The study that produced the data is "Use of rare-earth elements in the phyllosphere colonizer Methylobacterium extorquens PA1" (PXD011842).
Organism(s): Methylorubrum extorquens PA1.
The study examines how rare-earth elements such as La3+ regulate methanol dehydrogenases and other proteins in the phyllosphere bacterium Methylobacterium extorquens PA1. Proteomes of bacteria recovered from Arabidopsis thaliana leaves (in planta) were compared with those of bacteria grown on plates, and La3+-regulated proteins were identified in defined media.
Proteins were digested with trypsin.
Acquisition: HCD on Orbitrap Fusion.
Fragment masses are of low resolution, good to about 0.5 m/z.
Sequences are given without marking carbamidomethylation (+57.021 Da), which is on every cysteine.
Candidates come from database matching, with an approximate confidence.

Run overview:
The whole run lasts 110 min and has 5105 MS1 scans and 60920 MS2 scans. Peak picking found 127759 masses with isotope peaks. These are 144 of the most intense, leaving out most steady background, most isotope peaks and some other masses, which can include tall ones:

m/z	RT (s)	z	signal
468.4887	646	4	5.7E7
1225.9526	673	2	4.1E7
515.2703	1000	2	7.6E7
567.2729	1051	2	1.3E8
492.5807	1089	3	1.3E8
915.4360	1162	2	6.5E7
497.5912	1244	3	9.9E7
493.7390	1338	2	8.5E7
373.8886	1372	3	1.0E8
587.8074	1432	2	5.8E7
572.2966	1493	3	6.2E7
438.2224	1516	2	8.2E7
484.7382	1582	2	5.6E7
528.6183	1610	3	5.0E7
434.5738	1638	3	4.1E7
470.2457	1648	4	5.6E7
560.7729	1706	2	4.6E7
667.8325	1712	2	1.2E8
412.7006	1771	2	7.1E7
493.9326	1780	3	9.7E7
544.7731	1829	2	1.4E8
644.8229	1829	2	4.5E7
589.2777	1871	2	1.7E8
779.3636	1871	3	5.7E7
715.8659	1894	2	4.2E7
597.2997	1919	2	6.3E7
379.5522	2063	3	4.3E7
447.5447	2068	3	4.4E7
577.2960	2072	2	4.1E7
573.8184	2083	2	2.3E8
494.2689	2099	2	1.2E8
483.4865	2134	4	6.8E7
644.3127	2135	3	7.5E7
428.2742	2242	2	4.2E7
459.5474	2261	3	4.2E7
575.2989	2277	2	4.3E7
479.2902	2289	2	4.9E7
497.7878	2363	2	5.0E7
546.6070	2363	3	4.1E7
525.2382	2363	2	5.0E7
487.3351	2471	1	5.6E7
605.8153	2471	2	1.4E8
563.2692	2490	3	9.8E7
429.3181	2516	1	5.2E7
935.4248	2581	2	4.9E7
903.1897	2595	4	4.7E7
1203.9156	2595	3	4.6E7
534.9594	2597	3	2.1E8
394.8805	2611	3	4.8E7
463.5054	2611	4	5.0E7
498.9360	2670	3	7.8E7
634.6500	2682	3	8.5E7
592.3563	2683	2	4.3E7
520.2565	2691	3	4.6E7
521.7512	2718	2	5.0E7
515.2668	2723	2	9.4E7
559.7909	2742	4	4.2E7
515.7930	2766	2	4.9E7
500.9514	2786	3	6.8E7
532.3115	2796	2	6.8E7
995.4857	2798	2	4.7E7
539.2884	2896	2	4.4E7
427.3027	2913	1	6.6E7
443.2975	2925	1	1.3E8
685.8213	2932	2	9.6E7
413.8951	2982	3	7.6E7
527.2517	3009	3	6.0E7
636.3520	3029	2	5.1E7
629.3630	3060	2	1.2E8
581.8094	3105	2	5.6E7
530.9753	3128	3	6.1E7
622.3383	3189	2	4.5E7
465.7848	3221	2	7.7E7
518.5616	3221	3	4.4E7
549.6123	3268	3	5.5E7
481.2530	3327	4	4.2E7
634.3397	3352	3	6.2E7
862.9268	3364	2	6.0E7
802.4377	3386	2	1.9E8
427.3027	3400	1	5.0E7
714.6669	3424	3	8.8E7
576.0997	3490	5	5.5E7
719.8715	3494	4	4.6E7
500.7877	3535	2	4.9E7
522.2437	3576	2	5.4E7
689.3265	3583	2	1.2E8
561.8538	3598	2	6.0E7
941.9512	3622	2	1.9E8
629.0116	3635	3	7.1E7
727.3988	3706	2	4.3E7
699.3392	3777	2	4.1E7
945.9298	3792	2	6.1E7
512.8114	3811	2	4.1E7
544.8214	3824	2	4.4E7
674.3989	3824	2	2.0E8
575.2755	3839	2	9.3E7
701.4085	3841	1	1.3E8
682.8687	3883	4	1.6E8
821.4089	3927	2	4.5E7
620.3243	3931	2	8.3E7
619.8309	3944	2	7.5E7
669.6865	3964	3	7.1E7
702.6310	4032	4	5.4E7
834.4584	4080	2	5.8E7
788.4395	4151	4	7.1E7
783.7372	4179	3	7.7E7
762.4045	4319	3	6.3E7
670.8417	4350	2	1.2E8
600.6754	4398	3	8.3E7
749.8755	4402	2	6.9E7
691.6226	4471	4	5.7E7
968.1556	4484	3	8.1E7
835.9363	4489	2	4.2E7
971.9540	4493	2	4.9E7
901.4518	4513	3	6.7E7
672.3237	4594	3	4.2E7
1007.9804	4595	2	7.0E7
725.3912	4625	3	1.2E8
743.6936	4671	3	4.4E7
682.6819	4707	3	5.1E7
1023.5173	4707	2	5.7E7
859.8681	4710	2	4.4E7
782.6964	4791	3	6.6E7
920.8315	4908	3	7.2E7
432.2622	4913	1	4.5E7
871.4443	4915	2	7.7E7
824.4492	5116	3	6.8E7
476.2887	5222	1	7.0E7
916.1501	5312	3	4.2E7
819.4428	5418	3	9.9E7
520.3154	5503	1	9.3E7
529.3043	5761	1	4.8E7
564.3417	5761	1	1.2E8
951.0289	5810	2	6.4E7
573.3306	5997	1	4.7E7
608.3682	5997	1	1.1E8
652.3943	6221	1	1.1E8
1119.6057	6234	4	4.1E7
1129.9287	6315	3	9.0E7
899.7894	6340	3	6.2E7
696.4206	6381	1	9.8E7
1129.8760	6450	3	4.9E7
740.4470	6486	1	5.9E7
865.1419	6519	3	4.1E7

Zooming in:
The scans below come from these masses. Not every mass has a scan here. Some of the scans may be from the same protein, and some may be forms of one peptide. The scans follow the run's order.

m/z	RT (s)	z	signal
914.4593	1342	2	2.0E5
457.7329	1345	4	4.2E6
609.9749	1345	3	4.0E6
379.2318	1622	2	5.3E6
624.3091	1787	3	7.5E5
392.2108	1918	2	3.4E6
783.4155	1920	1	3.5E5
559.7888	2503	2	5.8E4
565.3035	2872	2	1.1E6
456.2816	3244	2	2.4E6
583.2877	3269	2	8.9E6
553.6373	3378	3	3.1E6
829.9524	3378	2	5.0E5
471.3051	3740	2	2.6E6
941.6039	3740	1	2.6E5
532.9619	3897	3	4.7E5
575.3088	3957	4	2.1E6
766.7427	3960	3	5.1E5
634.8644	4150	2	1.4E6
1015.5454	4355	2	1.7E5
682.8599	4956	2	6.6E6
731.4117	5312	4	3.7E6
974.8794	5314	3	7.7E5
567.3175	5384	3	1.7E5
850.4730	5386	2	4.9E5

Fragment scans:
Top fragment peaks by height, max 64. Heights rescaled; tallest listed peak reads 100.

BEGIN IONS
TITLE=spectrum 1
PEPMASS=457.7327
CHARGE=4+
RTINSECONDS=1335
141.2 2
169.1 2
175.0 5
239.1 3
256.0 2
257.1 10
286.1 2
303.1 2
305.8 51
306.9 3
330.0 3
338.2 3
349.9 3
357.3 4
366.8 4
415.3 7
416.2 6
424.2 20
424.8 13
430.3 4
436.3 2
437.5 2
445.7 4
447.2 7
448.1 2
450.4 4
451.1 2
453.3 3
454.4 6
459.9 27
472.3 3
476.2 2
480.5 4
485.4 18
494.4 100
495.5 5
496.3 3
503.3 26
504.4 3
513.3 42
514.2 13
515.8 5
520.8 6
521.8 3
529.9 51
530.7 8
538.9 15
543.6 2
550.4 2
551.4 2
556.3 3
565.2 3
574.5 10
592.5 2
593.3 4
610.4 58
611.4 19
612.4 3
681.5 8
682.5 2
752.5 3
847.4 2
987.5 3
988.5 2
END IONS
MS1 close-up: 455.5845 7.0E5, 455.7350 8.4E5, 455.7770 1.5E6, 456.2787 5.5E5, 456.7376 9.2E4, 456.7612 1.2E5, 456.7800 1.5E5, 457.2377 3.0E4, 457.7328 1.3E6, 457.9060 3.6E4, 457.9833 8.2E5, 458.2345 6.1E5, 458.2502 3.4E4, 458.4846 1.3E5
Ions assigned:
| m/z | ion |
|---|---|
| 175.0 | y1 |
| 303.1 | y2 |
| 513.3 | y4 |
| 257.1 | y4 2+ |
| 610.4 | y5 |
| 305.8 | y5 2+ |
| 681.5 | y6 |
| 752.5 | y7 |
| 239.1 | b2 |
| 447.2 | b4 |
| 847.4 | b8 |
| 424.2 | b8 2+ |
| 459.9 | b9 2+ |
| 503.3 | b10 2+ |
| 538.9 | b11 2+ |
| 574.5 | b12 2+ |
| 286.1 | y2-NH3 |
| 593.3 | y5-NH3 |
| 494.4 | b10-H2O 2+ |
| 529.9 | b11-H2O 2+ |
| 448.1 | b4 isotope |
| 514.2 | y4 isotope |
| 611.4 | y5 isotope |
| 682.5 | y6 isotope |
Putative IDs: {"HTHAPSTDASAAAPPLQR": "99%"}
Protein: Hsp20/alpha crystallin family protein (KEC54_19230, A0A1P8QR97, Methylorubrum extorquens)

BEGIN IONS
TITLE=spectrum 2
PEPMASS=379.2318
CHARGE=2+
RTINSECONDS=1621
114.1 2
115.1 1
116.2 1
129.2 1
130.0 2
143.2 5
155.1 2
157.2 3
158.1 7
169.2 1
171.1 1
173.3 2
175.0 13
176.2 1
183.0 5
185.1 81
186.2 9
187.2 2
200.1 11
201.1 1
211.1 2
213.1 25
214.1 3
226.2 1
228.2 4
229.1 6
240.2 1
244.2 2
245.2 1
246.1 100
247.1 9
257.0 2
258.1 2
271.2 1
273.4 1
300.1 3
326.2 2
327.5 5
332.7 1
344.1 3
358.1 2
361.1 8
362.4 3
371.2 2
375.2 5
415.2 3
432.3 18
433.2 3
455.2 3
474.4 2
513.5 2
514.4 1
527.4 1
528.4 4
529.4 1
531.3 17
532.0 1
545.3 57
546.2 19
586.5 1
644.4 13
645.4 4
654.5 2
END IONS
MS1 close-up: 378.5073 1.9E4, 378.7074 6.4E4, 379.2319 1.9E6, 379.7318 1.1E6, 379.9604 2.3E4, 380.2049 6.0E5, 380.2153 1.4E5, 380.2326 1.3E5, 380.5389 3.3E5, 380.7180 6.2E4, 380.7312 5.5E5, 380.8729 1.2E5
Ions assigned:
| m/z | ion |
|---|---|
| 175.0 | y1 |
| 246.1 | y2 |
| 361.1 | y3 |
| 432.3 | y4 |
| 545.3 | y5 |
| 644.4 | y6 |
| 213.1 | b2 |
| 158.1 | y1-NH3 |
| 229.1 | y2-NH3 |
| 344.1 | y3-NH3 |
| 415.2 | y4-NH3 |
| 185.1 | a2 |
| 433.2 | y4 isotope |
| 546.2 | y5 isotope |
| 645.4 | y6 isotope |
Putative IDs: {"IVIADAR": "99%"}
Protein: Small ribosomal subunit protein bS16 (rpsP, A9W0G1, Methylorubrum extorquens)

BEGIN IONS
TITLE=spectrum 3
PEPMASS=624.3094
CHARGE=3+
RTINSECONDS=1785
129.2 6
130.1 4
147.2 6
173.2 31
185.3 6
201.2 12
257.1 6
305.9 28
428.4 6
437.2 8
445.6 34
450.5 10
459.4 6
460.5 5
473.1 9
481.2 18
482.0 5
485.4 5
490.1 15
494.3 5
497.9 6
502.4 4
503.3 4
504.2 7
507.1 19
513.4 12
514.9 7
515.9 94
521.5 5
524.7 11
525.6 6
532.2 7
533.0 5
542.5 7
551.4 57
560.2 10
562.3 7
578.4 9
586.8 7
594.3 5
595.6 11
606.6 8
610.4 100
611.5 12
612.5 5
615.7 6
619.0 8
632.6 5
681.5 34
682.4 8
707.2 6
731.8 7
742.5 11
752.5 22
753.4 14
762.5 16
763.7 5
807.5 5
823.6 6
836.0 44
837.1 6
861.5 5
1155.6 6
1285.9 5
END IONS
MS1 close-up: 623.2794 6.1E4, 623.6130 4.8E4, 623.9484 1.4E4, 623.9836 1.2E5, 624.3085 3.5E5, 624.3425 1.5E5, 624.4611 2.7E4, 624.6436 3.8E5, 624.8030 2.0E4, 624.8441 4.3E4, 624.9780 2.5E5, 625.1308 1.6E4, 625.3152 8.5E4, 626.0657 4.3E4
Ions assigned:
| m/z | ion |
|---|---|
| 513.4 | y4 |
| 610.4 | y5 |
| 305.9 | y5 2+ |
| 681.5 | y6 |
| 752.5 | y7 |
| 823.6 | y8 |
| 490.1 | b4 |
| 445.6 | b8 2+ |
| 481.2 | b9 2+ |
| 524.7 | b10 2+ |
| 560.2 | b11 2+ |
| 595.6 | b12 2+ |
| 201.2 | b3-H2O 2+ |
| 515.9 | b10-H2O 2+ |
| 551.4 | b11-H2O 2+ |
| 586.8 | b12-H2O 2+ |
| 611.5 | y5 isotope |
Putative IDs: {"(+43.01)-HTHAPSTDASAAAPPLQR": "45%"}
Protein: Hsp20/alpha crystallin family protein (KEC54_19230, A0A1P8QR97, Methylorubrum extorquens), if the peptide is right

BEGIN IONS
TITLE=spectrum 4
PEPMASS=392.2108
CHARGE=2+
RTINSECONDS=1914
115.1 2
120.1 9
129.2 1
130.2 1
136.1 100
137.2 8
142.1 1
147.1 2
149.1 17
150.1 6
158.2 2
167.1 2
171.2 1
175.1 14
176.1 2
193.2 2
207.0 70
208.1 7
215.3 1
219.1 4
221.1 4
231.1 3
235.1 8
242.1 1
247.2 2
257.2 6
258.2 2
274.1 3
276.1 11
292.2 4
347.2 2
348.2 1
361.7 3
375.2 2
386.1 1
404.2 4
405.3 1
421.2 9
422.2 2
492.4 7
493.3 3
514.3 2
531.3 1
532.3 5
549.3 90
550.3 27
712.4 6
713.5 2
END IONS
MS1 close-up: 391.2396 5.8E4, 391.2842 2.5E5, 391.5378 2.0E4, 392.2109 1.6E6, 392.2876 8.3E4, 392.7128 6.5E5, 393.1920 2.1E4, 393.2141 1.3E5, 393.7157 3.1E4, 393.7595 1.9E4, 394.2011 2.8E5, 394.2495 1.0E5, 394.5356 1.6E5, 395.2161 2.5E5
Ions assigned:
| m/z | ion |
|---|---|
| 175.1 | y1 |
| 421.2 | y3 |
| 549.3 | y5 |
| 712.4 | y6 |
| 235.1 | b2 |
| 292.2 | b3 |
| 158.2 | y1-NH3 |
| 257.2 | y2-NH3 |
| 404.2 | y3-NH3 |
| 532.3 | y5-NH3 |
| 207.0 | a2 |
| 120.1 | imm F |
| 136.1 | imm Y |
| 405.3 | y3-NH3 isotope |
| 422.2 | y3 isotope |
| 550.3 | y5 isotope |
| 713.5 | y6 isotope |
Putative IDs: {"AYGAFVR": "99%"}
Protein: Hsp20/alpha crystallin family protein (KEC54_19230, A0A1P8QR97, Methylorubrum extorquens)

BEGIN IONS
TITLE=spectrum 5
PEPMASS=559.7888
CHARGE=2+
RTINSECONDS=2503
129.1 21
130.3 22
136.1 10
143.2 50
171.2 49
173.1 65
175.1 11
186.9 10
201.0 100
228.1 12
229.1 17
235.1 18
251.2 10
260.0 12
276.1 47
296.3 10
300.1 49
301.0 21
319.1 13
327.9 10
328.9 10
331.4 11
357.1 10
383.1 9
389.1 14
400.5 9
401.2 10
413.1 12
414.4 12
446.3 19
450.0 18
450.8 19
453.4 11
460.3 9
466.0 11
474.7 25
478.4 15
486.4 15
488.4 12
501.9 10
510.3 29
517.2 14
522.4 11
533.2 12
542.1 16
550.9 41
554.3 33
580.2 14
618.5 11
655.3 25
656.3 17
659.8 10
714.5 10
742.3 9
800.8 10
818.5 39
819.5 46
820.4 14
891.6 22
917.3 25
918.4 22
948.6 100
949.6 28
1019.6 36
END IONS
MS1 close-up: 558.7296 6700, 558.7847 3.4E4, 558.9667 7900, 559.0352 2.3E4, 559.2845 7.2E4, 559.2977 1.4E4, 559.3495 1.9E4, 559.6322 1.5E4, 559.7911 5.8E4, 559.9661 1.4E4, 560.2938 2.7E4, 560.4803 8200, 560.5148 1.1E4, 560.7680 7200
Ions assigned:
| m/z | ion |
|---|---|
| 175.1 | y1 |
| 276.1 | y2 |
| 488.4 | y4 |
| 819.5 | y7 |
| 948.6 | y8 |
| 171.2 | b2 |
| 300.1 | b3 |
| 143.2 | a2 |
| 550.9 | precursor-H2O 2+ |
| 820.4 | y7 isotope |
| 949.6 | y8 isotope |
Putative IDs: {"GLESDELVTR": "65%"}
Protein: Transcriptional regulator (BK022_05165, A0A1S1P8I9, Methylorubrum extorquens), if the peptide is right

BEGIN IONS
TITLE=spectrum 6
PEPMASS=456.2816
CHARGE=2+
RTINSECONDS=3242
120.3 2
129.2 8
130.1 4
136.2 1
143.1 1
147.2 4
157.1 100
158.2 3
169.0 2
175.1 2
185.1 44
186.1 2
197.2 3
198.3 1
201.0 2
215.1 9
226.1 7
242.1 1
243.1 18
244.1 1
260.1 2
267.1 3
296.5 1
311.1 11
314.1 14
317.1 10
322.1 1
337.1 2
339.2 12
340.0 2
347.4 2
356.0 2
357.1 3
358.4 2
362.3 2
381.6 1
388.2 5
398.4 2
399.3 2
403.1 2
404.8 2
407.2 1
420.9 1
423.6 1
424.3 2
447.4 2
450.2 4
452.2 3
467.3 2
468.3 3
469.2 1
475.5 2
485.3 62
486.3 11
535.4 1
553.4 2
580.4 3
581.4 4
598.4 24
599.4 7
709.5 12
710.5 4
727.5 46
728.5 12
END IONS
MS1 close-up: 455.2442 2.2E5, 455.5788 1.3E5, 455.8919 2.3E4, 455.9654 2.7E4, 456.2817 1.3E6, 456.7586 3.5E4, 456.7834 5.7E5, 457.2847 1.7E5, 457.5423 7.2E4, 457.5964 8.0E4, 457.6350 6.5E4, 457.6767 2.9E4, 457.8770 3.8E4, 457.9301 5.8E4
Ions assigned:
| m/z | ion |
|---|---|
| 147.2 | y1 |
| 260.1 | y2 |
| 317.1 | y3 |
| 388.2 | y4 |
| 485.3 | y5 |
| 598.4 | y6 |
| 727.5 | y7 |
| 185.1 | b2 |
| 314.1 | b3 |
| 129.2 | y1-H2O |
| 467.3 | y5-H2O |
| 468.3 | y5-NH3 |
| 580.4 | y6-H2O |
| 581.4 | y6-NH3 |
| 709.5 | y7-H2O |
| 157.1 | a2 |
| 399.3 | a4 |
| 243.1 | y2-NH3 or y5 2+ |
| 447.4 | precursor-H2O 2+ |
| 486.3 | y5 isotope |
| 599.4 | y6 isotope |
| 728.5 | y7 isotope |
Putative IDs: {"ALELPAGIK": "99%"}
Protein: Hsp20/alpha crystallin family protein (KEC54_19230, A0A1P8QR97, Methylorubrum extorquens)

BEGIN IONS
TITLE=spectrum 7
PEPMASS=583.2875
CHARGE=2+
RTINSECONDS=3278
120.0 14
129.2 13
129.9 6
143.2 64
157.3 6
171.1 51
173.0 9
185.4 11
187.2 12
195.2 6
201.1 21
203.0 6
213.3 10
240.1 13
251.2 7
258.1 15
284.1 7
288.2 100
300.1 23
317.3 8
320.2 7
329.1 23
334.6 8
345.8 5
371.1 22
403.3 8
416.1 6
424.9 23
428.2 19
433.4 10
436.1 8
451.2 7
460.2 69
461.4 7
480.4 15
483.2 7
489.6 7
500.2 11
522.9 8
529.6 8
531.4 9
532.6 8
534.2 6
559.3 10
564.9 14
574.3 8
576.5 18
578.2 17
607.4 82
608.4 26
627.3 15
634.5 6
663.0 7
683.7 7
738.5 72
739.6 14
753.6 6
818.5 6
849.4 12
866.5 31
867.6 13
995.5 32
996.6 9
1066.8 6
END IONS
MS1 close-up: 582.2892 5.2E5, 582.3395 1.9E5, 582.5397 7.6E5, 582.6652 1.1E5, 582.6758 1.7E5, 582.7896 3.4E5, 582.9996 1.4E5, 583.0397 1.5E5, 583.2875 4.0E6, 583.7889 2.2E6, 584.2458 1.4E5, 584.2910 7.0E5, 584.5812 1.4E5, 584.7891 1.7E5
Ions assigned:
| m/z | ion |
|---|---|
| 288.2 | y2 |
| 403.3 | y3 |
| 460.2 | y4 |
| 607.4 | y5 |
| 738.5 | y6 |
| 866.5 | y7 |
| 995.5 | y8 |
| 171.1 | b2 |
| 300.1 | b3 |
| 428.2 | b4 |
| 559.3 | b5 |
| 157.3 | y1-H2O |
| 849.4 | y7-NH3 |
| 424.9 | y7-H2O 2+ |
| 143.2 | a2 |
| 574.3 | precursor-H2O 2+ |
| 120.0 | imm F |
| 461.4 | y4 isotope |
| 608.4 | y5 isotope |
| 739.6 | y6 isotope |
| 867.6 | y7 isotope |
| 996.6 | y8 isotope |
Putative IDs: {"VAEQMFGDLR": "99%"}
Protein: Hsp20/alpha crystallin family protein (KEC54_19230, A0A1P8QR97, Methylorubrum extorquens)

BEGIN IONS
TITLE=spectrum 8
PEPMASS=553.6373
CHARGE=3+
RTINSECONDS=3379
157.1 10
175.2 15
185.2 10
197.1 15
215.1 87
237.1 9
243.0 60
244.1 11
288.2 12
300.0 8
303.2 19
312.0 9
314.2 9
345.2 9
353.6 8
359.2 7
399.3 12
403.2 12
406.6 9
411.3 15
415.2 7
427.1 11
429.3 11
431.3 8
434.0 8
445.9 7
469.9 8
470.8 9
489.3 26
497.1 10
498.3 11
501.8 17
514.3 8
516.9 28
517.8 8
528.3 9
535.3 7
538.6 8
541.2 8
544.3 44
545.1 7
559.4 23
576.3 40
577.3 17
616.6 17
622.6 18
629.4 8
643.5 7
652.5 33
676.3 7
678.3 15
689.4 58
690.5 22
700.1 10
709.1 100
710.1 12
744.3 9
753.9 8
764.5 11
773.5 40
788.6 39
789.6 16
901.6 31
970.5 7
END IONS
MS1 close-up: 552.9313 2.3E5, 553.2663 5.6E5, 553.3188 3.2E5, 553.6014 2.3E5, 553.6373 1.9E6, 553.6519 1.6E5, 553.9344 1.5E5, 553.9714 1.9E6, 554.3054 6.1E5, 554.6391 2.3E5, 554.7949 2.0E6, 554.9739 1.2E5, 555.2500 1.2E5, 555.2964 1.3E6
Ions assigned:
| m/z | ion |
|---|---|
| 175.2 | y1 |
| 303.2 | y2 |
| 489.3 | y4 |
| 576.3 | y5 |
| 689.4 | y6 |
| 345.2 | y6 2+ |
| 788.6 | y7 |
| 901.6 | y8 |
| 501.8 | y9 2+ |
| 559.4 | y10 2+ |
| 652.5 | y12 2+ |
| 709.1 | y13 2+ |
| 773.5 | y14 2+ |
| 243.0 | b2 |
| 970.5 | b9 |
| 157.1 | y1-H2O |
| 415.2 | y3-NH3 |
| 643.5 | y12-H2O 2+ |
| 764.5 | y14-H2O 2+ |
| 215.1 | a2 |
| 399.3 | a4 |
| 514.3 | a5 |
| 629.4 | a6 |
| 427.1 | b4 or b8-H2O 2+ |
| 577.3 | y5 isotope |
| 690.5 | y6 isotope |
| 789.6 | y7 isotope |
Putative IDs: {"IELADDTLVISGEKR": "99%"}
Protein: Hsp20/alpha crystallin family protein (KEC54_19230, A0A1P8QR97, Methylorubrum extorquens)

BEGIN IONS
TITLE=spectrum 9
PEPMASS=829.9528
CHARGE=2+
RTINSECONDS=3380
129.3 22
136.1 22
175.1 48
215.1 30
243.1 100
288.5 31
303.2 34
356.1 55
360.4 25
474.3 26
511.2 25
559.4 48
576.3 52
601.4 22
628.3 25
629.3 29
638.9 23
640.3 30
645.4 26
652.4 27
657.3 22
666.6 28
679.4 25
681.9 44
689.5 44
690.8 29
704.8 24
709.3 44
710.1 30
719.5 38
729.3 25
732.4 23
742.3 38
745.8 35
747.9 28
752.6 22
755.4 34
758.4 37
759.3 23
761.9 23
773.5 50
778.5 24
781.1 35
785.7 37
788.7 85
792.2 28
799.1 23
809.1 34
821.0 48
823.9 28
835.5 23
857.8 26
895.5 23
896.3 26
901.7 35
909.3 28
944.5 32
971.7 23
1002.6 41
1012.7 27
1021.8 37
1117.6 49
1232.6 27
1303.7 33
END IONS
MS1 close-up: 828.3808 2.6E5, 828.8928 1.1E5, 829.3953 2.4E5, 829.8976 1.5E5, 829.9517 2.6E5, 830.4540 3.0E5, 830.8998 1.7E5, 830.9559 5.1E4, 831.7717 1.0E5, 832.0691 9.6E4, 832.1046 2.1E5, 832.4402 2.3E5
Same neutral mass as scan 8, at another charge and at about the same time. Recurring here: that scan's y2, y5, y6, y7, y8, y10 2+, y12 2+ and y14 2+.
Ions assigned:
| m/z | ion |
|---|---|
| 175.1 | y1 |
| 303.2 | y2 |
| 576.3 | y5 |
| 689.5 | y6 |
| 788.7 | y7 |
| 901.7 | y8 |
| 1002.6 | y9 |
| 1117.6 | y10 |
| 559.4 | y10 2+ |
| 1232.6 | y11 |
| 1303.7 | y12 |
| 652.4 | y12 2+ |
| 773.5 | y14 2+ |
| 243.1 | b2 |
| 356.1 | b3 |
| 657.3 | b6 |
| 758.4 | b7 |
| 640.3 | b6-NH3 |
| 215.1 | a2 |
| 629.3 | a6 |
| 821.0 | precursor-H2O 2+ |
| 759.3 | b7 isotope |
Putative IDs: {"IELADDTLVISGEKR": "99%"}
Protein: Hsp20/alpha crystallin family protein (KEC54_19230, A0A1P8QR97, Methylorubrum extorquens)

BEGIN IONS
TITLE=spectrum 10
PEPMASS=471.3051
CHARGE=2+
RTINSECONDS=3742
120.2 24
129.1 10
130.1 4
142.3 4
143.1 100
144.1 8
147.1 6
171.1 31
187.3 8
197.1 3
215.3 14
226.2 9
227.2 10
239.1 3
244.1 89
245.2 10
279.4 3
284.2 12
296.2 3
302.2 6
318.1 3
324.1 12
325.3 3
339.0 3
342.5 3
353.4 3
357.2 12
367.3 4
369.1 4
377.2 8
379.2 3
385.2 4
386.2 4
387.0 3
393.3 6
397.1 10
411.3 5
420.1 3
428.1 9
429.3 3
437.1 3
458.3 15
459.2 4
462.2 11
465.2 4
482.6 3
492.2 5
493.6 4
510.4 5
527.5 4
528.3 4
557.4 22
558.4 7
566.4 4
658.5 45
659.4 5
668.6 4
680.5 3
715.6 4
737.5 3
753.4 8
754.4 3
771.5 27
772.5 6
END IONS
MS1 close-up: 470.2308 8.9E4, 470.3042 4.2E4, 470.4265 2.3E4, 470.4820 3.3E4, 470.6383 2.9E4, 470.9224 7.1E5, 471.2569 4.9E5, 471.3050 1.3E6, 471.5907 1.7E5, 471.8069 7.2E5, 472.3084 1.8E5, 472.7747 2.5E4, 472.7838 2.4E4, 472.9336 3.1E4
Ions assigned:
| m/z | ion |
|---|---|
| 147.1 | y1 |
| 244.1 | y2 |
| 357.2 | y3 |
| 458.3 | y4 |
| 557.4 | y5 |
| 658.5 | y6 |
| 771.5 | y7 |
| 171.1 | b2 |
| 284.2 | b3 |
| 385.2 | b4 |
| 129.1 | y1-H2O |
| 226.2 | y2-H2O |
| 227.2 | y2-NH3 |
| 753.4 | y7-H2O |
| 367.3 | b4-H2O |
| 143.1 | a2 |
| 462.2 | precursor-H2O 2+ |
| 459.2 | y4 isotope |
| 558.4 | y5 isotope |
| 659.4 | y6 isotope |
| 772.5 | y7 isotope |
Putative IDs: {"GILTVTLPK": "99%"}
Protein: Hsp20/alpha crystallin family protein (KEC54_19230, A0A1P8QR97, Methylorubrum extorquens)

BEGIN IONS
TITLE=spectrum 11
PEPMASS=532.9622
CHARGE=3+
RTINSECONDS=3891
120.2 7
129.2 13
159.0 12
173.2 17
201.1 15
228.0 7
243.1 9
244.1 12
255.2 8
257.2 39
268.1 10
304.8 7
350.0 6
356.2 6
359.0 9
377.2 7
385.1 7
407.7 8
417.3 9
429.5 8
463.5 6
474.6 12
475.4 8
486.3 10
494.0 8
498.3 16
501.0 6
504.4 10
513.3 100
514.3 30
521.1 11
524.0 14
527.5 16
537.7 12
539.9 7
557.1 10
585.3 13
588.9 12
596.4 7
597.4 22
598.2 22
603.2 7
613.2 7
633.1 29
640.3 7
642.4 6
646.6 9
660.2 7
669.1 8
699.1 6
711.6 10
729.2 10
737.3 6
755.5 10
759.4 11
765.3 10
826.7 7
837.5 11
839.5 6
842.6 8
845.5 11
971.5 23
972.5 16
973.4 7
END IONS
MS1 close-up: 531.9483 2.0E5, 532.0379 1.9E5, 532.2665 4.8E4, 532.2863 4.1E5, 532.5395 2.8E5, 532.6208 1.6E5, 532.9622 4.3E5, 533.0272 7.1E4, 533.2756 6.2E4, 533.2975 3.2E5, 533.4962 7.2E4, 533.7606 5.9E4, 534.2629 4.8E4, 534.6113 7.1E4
Ions assigned:
| m/z | ion |
|---|---|
| 359.0 | y3 |
| 513.3 | y5 |
| 257.2 | y5 2+ |
| 755.5 | y7 |
| 521.1 | y10 2+ |
| 585.3 | y11 2+ |
| 173.2 | b2 |
| 557.1 | b5 |
| 842.6 | b8 |
| 971.5 | b9 |
| 486.3 | b9 2+ |
| 377.2 | b7-H2O 2+ |
| 514.3 | y5 isotope |
| 972.5 | b9 isotope |
Putative IDs: {"DGRVEITAELPGLAR": "99%"}
Protein: Hsp20/alpha crystallin family protein (KEC54_19230, A0A1P8QR97, Methylorubrum extorquens)

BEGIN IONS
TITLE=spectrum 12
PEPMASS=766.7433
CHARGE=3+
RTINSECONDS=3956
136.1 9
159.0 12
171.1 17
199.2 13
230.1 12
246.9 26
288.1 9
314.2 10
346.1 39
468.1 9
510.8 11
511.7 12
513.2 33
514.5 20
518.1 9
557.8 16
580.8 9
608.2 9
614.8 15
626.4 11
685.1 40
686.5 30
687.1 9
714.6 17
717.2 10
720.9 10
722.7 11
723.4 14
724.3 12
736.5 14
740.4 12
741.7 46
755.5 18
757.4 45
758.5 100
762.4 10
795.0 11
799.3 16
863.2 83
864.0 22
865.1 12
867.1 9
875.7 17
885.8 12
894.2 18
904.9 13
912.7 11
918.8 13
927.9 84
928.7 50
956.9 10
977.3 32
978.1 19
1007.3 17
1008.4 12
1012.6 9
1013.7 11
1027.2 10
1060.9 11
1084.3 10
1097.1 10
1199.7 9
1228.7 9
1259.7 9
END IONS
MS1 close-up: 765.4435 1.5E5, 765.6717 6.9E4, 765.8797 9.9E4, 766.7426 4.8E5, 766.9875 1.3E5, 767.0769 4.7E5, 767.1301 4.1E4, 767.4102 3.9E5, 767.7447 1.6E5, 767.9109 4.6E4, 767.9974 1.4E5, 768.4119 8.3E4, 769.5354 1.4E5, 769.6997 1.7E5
Ions assigned:
| m/z | ion |
|---|---|
| 513.2 | y5 |
| 626.4 | y6 |
| 755.5 | y7 |
| 741.7 | y14 2+ |
| 863.2 | y16 2+ |
| 927.9 | y17 2+ |
| 977.3 | y18 2+ |
| 1084.3 | y20 2+ |
| 246.9 | b2 |
| 346.1 | b3 |
| 686.5 | b12 2+ |
| 1027.2 | b19 2+ |
| 685.1 | b19 3+ or y19 3+ |
| 799.3 | b7-H2O or y15 2+ |
Putative IDs: {"MDVVEKDGRVEITAELPGLAR": "99%"}
Protein: Hsp20/alpha crystallin family protein (KEC54_19230, A0A1P8QR97, Methylorubrum extorquens)

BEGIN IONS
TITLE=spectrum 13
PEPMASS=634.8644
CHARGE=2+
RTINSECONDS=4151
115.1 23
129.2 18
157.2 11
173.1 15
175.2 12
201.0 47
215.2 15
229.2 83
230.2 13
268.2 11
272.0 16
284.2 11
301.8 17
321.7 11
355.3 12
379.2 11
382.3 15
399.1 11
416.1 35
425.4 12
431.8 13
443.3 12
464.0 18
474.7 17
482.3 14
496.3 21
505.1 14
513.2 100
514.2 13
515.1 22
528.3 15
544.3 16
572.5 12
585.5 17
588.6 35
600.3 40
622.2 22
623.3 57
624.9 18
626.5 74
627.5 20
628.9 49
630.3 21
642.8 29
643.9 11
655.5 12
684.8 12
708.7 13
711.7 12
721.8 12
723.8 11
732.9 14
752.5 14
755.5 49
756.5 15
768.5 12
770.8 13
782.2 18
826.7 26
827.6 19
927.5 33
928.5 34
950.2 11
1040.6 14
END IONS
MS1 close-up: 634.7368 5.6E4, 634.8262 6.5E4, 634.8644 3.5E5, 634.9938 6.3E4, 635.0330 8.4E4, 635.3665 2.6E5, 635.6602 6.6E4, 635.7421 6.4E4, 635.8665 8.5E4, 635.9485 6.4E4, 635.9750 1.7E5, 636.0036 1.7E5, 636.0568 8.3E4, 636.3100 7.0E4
Relative to scan 11, this peptide measures about 328.15 Da lighter. Recurring here: scan 11's y5, y7 and y11 2+. Shifted by that mass: that scan's b5 to 229.2 (b2 here).
Ions assigned:
| m/z | ion |
|---|---|
| 175.2 | y1 |
| 416.1 | y4 |
| 513.2 | y5 |
| 626.5 | y6 |
| 755.5 | y7 |
| 826.7 | y8 |
| 927.5 | y9 |
| 1040.6 | y10 |
| 585.5 | y11 2+ |
| 229.2 | b2 |
| 443.3 | b4 |
| 157.2 | y1-H2O |
| 201.0 | a2 |
| 496.3 | b5-H2O or y5-NH3 |
| 627.5 | y6 isotope |
Putative IDs: {"VEITAELPGLAR": "99%"}
Protein: Hsp20/alpha crystallin family protein (KEC54_19230, A0A1P8QR97, Methylorubrum extorquens)

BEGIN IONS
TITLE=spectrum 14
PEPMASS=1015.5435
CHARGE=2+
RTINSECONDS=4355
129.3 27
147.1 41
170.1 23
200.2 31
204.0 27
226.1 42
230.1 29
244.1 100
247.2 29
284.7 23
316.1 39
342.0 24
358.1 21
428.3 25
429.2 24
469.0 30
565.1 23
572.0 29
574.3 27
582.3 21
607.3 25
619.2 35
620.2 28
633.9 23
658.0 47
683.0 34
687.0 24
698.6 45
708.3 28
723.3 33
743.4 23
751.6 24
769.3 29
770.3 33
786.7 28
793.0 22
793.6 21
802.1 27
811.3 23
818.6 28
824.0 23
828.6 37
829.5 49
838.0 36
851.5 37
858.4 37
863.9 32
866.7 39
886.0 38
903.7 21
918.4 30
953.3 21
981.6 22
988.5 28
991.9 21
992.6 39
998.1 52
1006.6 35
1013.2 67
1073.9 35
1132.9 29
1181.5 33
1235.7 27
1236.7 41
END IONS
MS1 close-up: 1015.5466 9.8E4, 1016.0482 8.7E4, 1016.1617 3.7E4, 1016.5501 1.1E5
Ions assigned:
| m/z | ion |
|---|---|
| 147.1 | y1 |
| 244.1 | y2 |
| 858.4 | y16 2+ |
| 316.1 | b3 |
| 687.0 | b13 2+ |
| 226.1 | y2-H2O |
| 1006.6 | precursor-H2O 2+ |
Putative IDs: {"AEDIQASMDKGILTVTLPK": "90%"}
Protein: Hsp20/alpha crystallin family protein (KEC54_19230, A0A1P8QR97, Methylorubrum extorquens)

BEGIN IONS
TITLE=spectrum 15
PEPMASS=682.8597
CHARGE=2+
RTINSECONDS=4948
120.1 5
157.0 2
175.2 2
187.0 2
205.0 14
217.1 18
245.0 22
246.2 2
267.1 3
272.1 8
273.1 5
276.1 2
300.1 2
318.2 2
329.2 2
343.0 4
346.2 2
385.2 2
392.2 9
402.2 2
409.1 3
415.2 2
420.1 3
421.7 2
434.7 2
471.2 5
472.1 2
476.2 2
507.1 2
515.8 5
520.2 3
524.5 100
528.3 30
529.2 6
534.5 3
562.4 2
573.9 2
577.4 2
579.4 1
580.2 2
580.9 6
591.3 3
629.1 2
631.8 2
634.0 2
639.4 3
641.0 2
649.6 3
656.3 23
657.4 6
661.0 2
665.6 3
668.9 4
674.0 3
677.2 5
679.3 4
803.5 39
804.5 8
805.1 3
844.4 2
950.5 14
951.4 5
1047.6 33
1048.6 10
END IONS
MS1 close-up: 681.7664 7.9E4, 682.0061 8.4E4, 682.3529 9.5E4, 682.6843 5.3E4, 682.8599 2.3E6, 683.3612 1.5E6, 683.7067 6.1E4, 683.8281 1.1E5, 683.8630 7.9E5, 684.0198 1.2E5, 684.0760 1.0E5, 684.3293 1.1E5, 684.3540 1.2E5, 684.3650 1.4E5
Ions assigned:
| m/z | ion |
|---|---|
| 175.2 | y1 |
| 272.1 | y2 |
| 471.2 | y5 |
| 528.3 | y6 |
| 656.3 | y7 |
| 803.5 | y8 |
| 402.2 | y8 2+ |
| 950.5 | y9 |
| 1047.6 | y10 |
| 524.5 | y10 2+ |
| 580.9 | y11 2+ |
| 205.0 | b2 |
| 951.4 | b9 |
| 639.4 | y7-NH3 |
| 300.1 | b3-H2O |
| 674.0 | precursor-H2O 2+ |
| 472.1 | y5 isotope |
| 529.2 | y6 isotope |
| 657.4 | y7 isotope |
| 804.5 | y8 isotope |
| 1048.6 | y10 isotope |
Putative IDs: {"FGLPFFQGGAAPR": "99%"}
Protein: Hsp20/alpha crystallin family protein (KEC54_19230, A0A1P8QR97, Methylorubrum extorquens)

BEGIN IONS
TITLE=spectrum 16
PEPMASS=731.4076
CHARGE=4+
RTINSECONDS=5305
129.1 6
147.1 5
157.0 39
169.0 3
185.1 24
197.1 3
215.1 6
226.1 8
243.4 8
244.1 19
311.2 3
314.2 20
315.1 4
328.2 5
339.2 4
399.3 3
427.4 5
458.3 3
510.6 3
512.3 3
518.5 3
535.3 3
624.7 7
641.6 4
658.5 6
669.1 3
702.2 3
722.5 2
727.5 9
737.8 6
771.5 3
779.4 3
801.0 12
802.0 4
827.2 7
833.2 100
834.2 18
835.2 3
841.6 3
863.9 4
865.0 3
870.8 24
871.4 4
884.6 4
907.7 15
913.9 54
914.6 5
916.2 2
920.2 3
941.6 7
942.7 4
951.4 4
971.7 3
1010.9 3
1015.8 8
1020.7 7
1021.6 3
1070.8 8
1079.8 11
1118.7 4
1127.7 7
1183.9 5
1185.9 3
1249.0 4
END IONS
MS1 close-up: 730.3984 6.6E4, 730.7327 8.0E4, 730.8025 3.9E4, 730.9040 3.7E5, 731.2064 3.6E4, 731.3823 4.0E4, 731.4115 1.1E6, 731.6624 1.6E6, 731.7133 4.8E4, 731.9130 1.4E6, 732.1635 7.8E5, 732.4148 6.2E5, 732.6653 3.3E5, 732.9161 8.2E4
Against scan 10, the neutral mass is about 1981.01 Da heavier. The peaks in common include that scan's y1, y2, y4, y6 and y7.
Ions assigned:
| m/z | ion |
|---|---|
| 147.1 | y1 |
| 244.1 | y2 |
| 458.3 | y4 |
| 658.5 | y6 |
| 771.5 | y7 |
| 884.6 | y8 |
| 941.6 | y9 |
| 1079.8 | y20 2+ |
| 833.2 | y24 3+ |
| 870.8 | y25 3+ |
| 913.9 | y26 3+ |
| 185.1 | b2 |
| 314.2 | b3 |
| 1183.9 | b23 2+ |
| 129.1 | y1-H2O |
| 226.1 | y2-H2O |
| 1070.8 | y20-H2O 2+ |
| 157.0 | a2 |
| 942.7 | y9 isotope |
Putative IDs: {"ALELPAGIKAEDIQASMDKGILTVTLPK": "90%"}
Protein: Hsp20/alpha crystallin family protein (KEC54_19230, A0A1P8QR97, Methylorubrum extorquens)

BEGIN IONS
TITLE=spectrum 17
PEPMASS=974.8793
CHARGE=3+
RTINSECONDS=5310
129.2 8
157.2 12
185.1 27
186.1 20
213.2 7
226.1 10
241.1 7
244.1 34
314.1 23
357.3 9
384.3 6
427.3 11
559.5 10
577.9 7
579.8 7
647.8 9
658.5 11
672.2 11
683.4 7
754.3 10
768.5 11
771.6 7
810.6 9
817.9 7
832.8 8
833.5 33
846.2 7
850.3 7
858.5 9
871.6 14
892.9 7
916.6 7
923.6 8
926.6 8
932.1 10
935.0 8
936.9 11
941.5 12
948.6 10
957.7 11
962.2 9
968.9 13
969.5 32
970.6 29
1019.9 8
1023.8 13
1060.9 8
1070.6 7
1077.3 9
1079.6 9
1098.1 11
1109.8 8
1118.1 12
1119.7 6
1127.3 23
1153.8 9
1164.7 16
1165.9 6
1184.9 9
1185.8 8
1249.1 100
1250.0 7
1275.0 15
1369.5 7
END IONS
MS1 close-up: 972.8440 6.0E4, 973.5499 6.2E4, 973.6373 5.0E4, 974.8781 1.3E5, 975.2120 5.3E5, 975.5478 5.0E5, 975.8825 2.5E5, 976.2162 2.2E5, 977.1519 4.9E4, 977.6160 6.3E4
The same neutral mass as scan 16, in a different charge state and at about the same time. Shared peaks include scan 16's b2, b3, y2, y6, y7, y9, y20 2+ and y24 3+.
Ions assigned:
| m/z | ion |
|---|---|
| 244.1 | y2 |
| 357.3 | y3 |
| 658.5 | y6 |
| 771.6 | y7 |
| 941.5 | y9 |
| 1184.9 | y11 |
| 1079.6 | y20 2+ |
| 1164.7 | y22 2+ |
| 1249.1 | y24 2+ |
| 832.8 | y24 3+ |
| 185.1 | b2 |
| 314.1 | b3 |
| 427.3 | b4 |
| 1019.9 | b20 2+ |
| 129.2 | y1-H2O |
| 226.1 | y2-H2O |
| 923.6 | y9-H2O |
| 1070.6 | y20-H2O 2+ |
| 1127.3 | y21-H2O 2+ |
| 1275.0 | b25-H2O 2+ |
| 157.2 | a2 |
| 968.9 | precursor-H2O 3+ |
| 1185.8 | y11 isotope |
Putative IDs: {"ALELPAGIKAEDIQASMDKGILTVTLPK": "90%"}
Protein: Hsp20/alpha crystallin family protein (KEC54_19230, A0A1P8QR97, Methylorubrum extorquens)

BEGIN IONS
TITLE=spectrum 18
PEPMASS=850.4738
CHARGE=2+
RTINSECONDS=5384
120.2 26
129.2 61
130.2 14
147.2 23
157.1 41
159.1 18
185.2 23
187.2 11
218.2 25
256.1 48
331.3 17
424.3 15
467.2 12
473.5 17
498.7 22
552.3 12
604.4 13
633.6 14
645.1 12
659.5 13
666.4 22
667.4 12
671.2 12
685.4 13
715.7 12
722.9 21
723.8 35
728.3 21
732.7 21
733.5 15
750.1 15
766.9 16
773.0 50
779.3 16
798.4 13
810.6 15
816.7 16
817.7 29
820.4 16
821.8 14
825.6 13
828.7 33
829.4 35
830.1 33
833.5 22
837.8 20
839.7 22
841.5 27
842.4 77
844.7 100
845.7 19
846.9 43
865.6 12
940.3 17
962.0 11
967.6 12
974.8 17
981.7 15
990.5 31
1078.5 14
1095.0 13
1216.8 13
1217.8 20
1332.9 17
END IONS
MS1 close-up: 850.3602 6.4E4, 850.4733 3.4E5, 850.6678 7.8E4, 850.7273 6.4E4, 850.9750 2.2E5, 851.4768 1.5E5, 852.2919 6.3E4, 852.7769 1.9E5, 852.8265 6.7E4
Ions assigned:
| m/z | ion |
|---|---|
| 147.2 | y1 |
| 218.2 | y2 |
| 331.3 | y3 |
| 604.4 | y5 |
| 1216.8 | y10 |
| 666.4 | y11 2+ |
| 722.9 | y12 2+ |
| 157.1 | b1 |
| 256.1 | b2 |
| 685.4 | b11 2+ |
| 129.2 | a1 |
| 841.5 | precursor-H2O 2+ |
| 842.4 | precursor-NH3 2+ |
| 159.1 | imm W |
Putative IDs: {"(+43.01)-IVLDNEKIQSWLAK": "85%"}
Protein: Small ribosomal subunit protein bS16 (rpsP, A9W0G1, Methylorubrum extorquens)

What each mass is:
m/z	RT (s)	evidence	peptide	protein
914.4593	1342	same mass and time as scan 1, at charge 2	HTHAPSTDASAAAPPLQR	Hsp20/alpha crystallin family protein (A0A1P8QR97)
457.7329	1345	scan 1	HTHAPSTDASAAAPPLQR	Hsp20/alpha crystallin family protein (A0A1P8QR97)
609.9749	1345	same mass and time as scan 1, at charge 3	HTHAPSTDASAAAPPLQR	Hsp20/alpha crystallin family protein (A0A1P8QR97)
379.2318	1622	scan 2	IVIADAR	rpsP
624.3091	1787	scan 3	(+43.01)-HTHAPSTDASAAAPPLQR (only a guess)	Hsp20/alpha crystallin family protein (A0A1P8QR97), if the peptide is right
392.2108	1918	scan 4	AYGAFVR	Hsp20/alpha crystallin family protein (A0A1P8QR97)
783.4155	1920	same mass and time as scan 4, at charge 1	AYGAFVR	Hsp20/alpha crystallin family protein (A0A1P8QR97)
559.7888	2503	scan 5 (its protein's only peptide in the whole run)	GLESDELVTR (uncertain)	Transcriptional regulator (A0A1S1P8I9), if the peptide is right (rests on one peptide)
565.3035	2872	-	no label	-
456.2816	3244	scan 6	ALELPAGIK	Hsp20/alpha crystallin family protein (A0A1P8QR97)
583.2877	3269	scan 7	VAEQMFGDLR	Hsp20/alpha crystallin family protein (A0A1P8QR97)
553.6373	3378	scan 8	IELADDTLVISGEKR	Hsp20/alpha crystallin family protein (A0A1P8QR97)
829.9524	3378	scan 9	IELADDTLVISGEKR	Hsp20/alpha crystallin family protein (A0A1P8QR97)
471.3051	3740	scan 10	GILTVTLPK	Hsp20/alpha crystallin family protein (A0A1P8QR97)
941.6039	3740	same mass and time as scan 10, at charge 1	GILTVTLPK	Hsp20/alpha crystallin family protein (A0A1P8QR97)
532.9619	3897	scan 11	DGRVEITAELPGLAR	Hsp20/alpha crystallin family protein (A0A1P8QR97)
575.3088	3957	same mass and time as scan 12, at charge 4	MDVVEKDGRVEITAELPGLAR	Hsp20/alpha crystallin family protein (A0A1P8QR97)
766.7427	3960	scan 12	MDVVEKDGRVEITAELPGLAR	Hsp20/alpha crystallin family protein (A0A1P8QR97)
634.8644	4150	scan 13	VEITAELPGLAR	Hsp20/alpha crystallin family protein (A0A1P8QR97)
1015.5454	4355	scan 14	AEDIQASMDKGILTVTLPK	Hsp20/alpha crystallin family protein (A0A1P8QR97)
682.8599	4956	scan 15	FGLPFFQGGAAPR	Hsp20/alpha crystallin family protein (A0A1P8QR97)
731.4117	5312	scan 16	ALELPAGIKAEDIQASMDKGILTVTLPK	Hsp20/alpha crystallin family protein (A0A1P8QR97)
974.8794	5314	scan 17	ALELPAGIKAEDIQASMDKGILTVTLPK	Hsp20/alpha crystallin family protein (A0A1P8QR97)
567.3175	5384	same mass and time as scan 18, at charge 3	(+43.01)-IVLDNEKIQSWLAK	rpsP
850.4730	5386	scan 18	(+43.01)-IVLDNEKIQSWLAK	rpsP

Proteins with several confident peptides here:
- Scans 1, 4, 6, 7, 8, 9, 10, 11, 12, 13, 14, 15, 16 and 17: 12 peptides of Hsp20/alpha crystallin family protein (KEC54_19230, A0A1P8QR97, Methylorubrum extorquens). These scans cover residues 12-73, 78-92 and 108-142 of its 158 residues. Scan 3 may belong here too.
- Scans 2 and 18: 2 peptides of Small ribosomal subunit protein bS16 (rpsP, A9W0G1, Methylorubrum extorquens). These scans cover residues 20-26 and 52-65 of its 120 residues.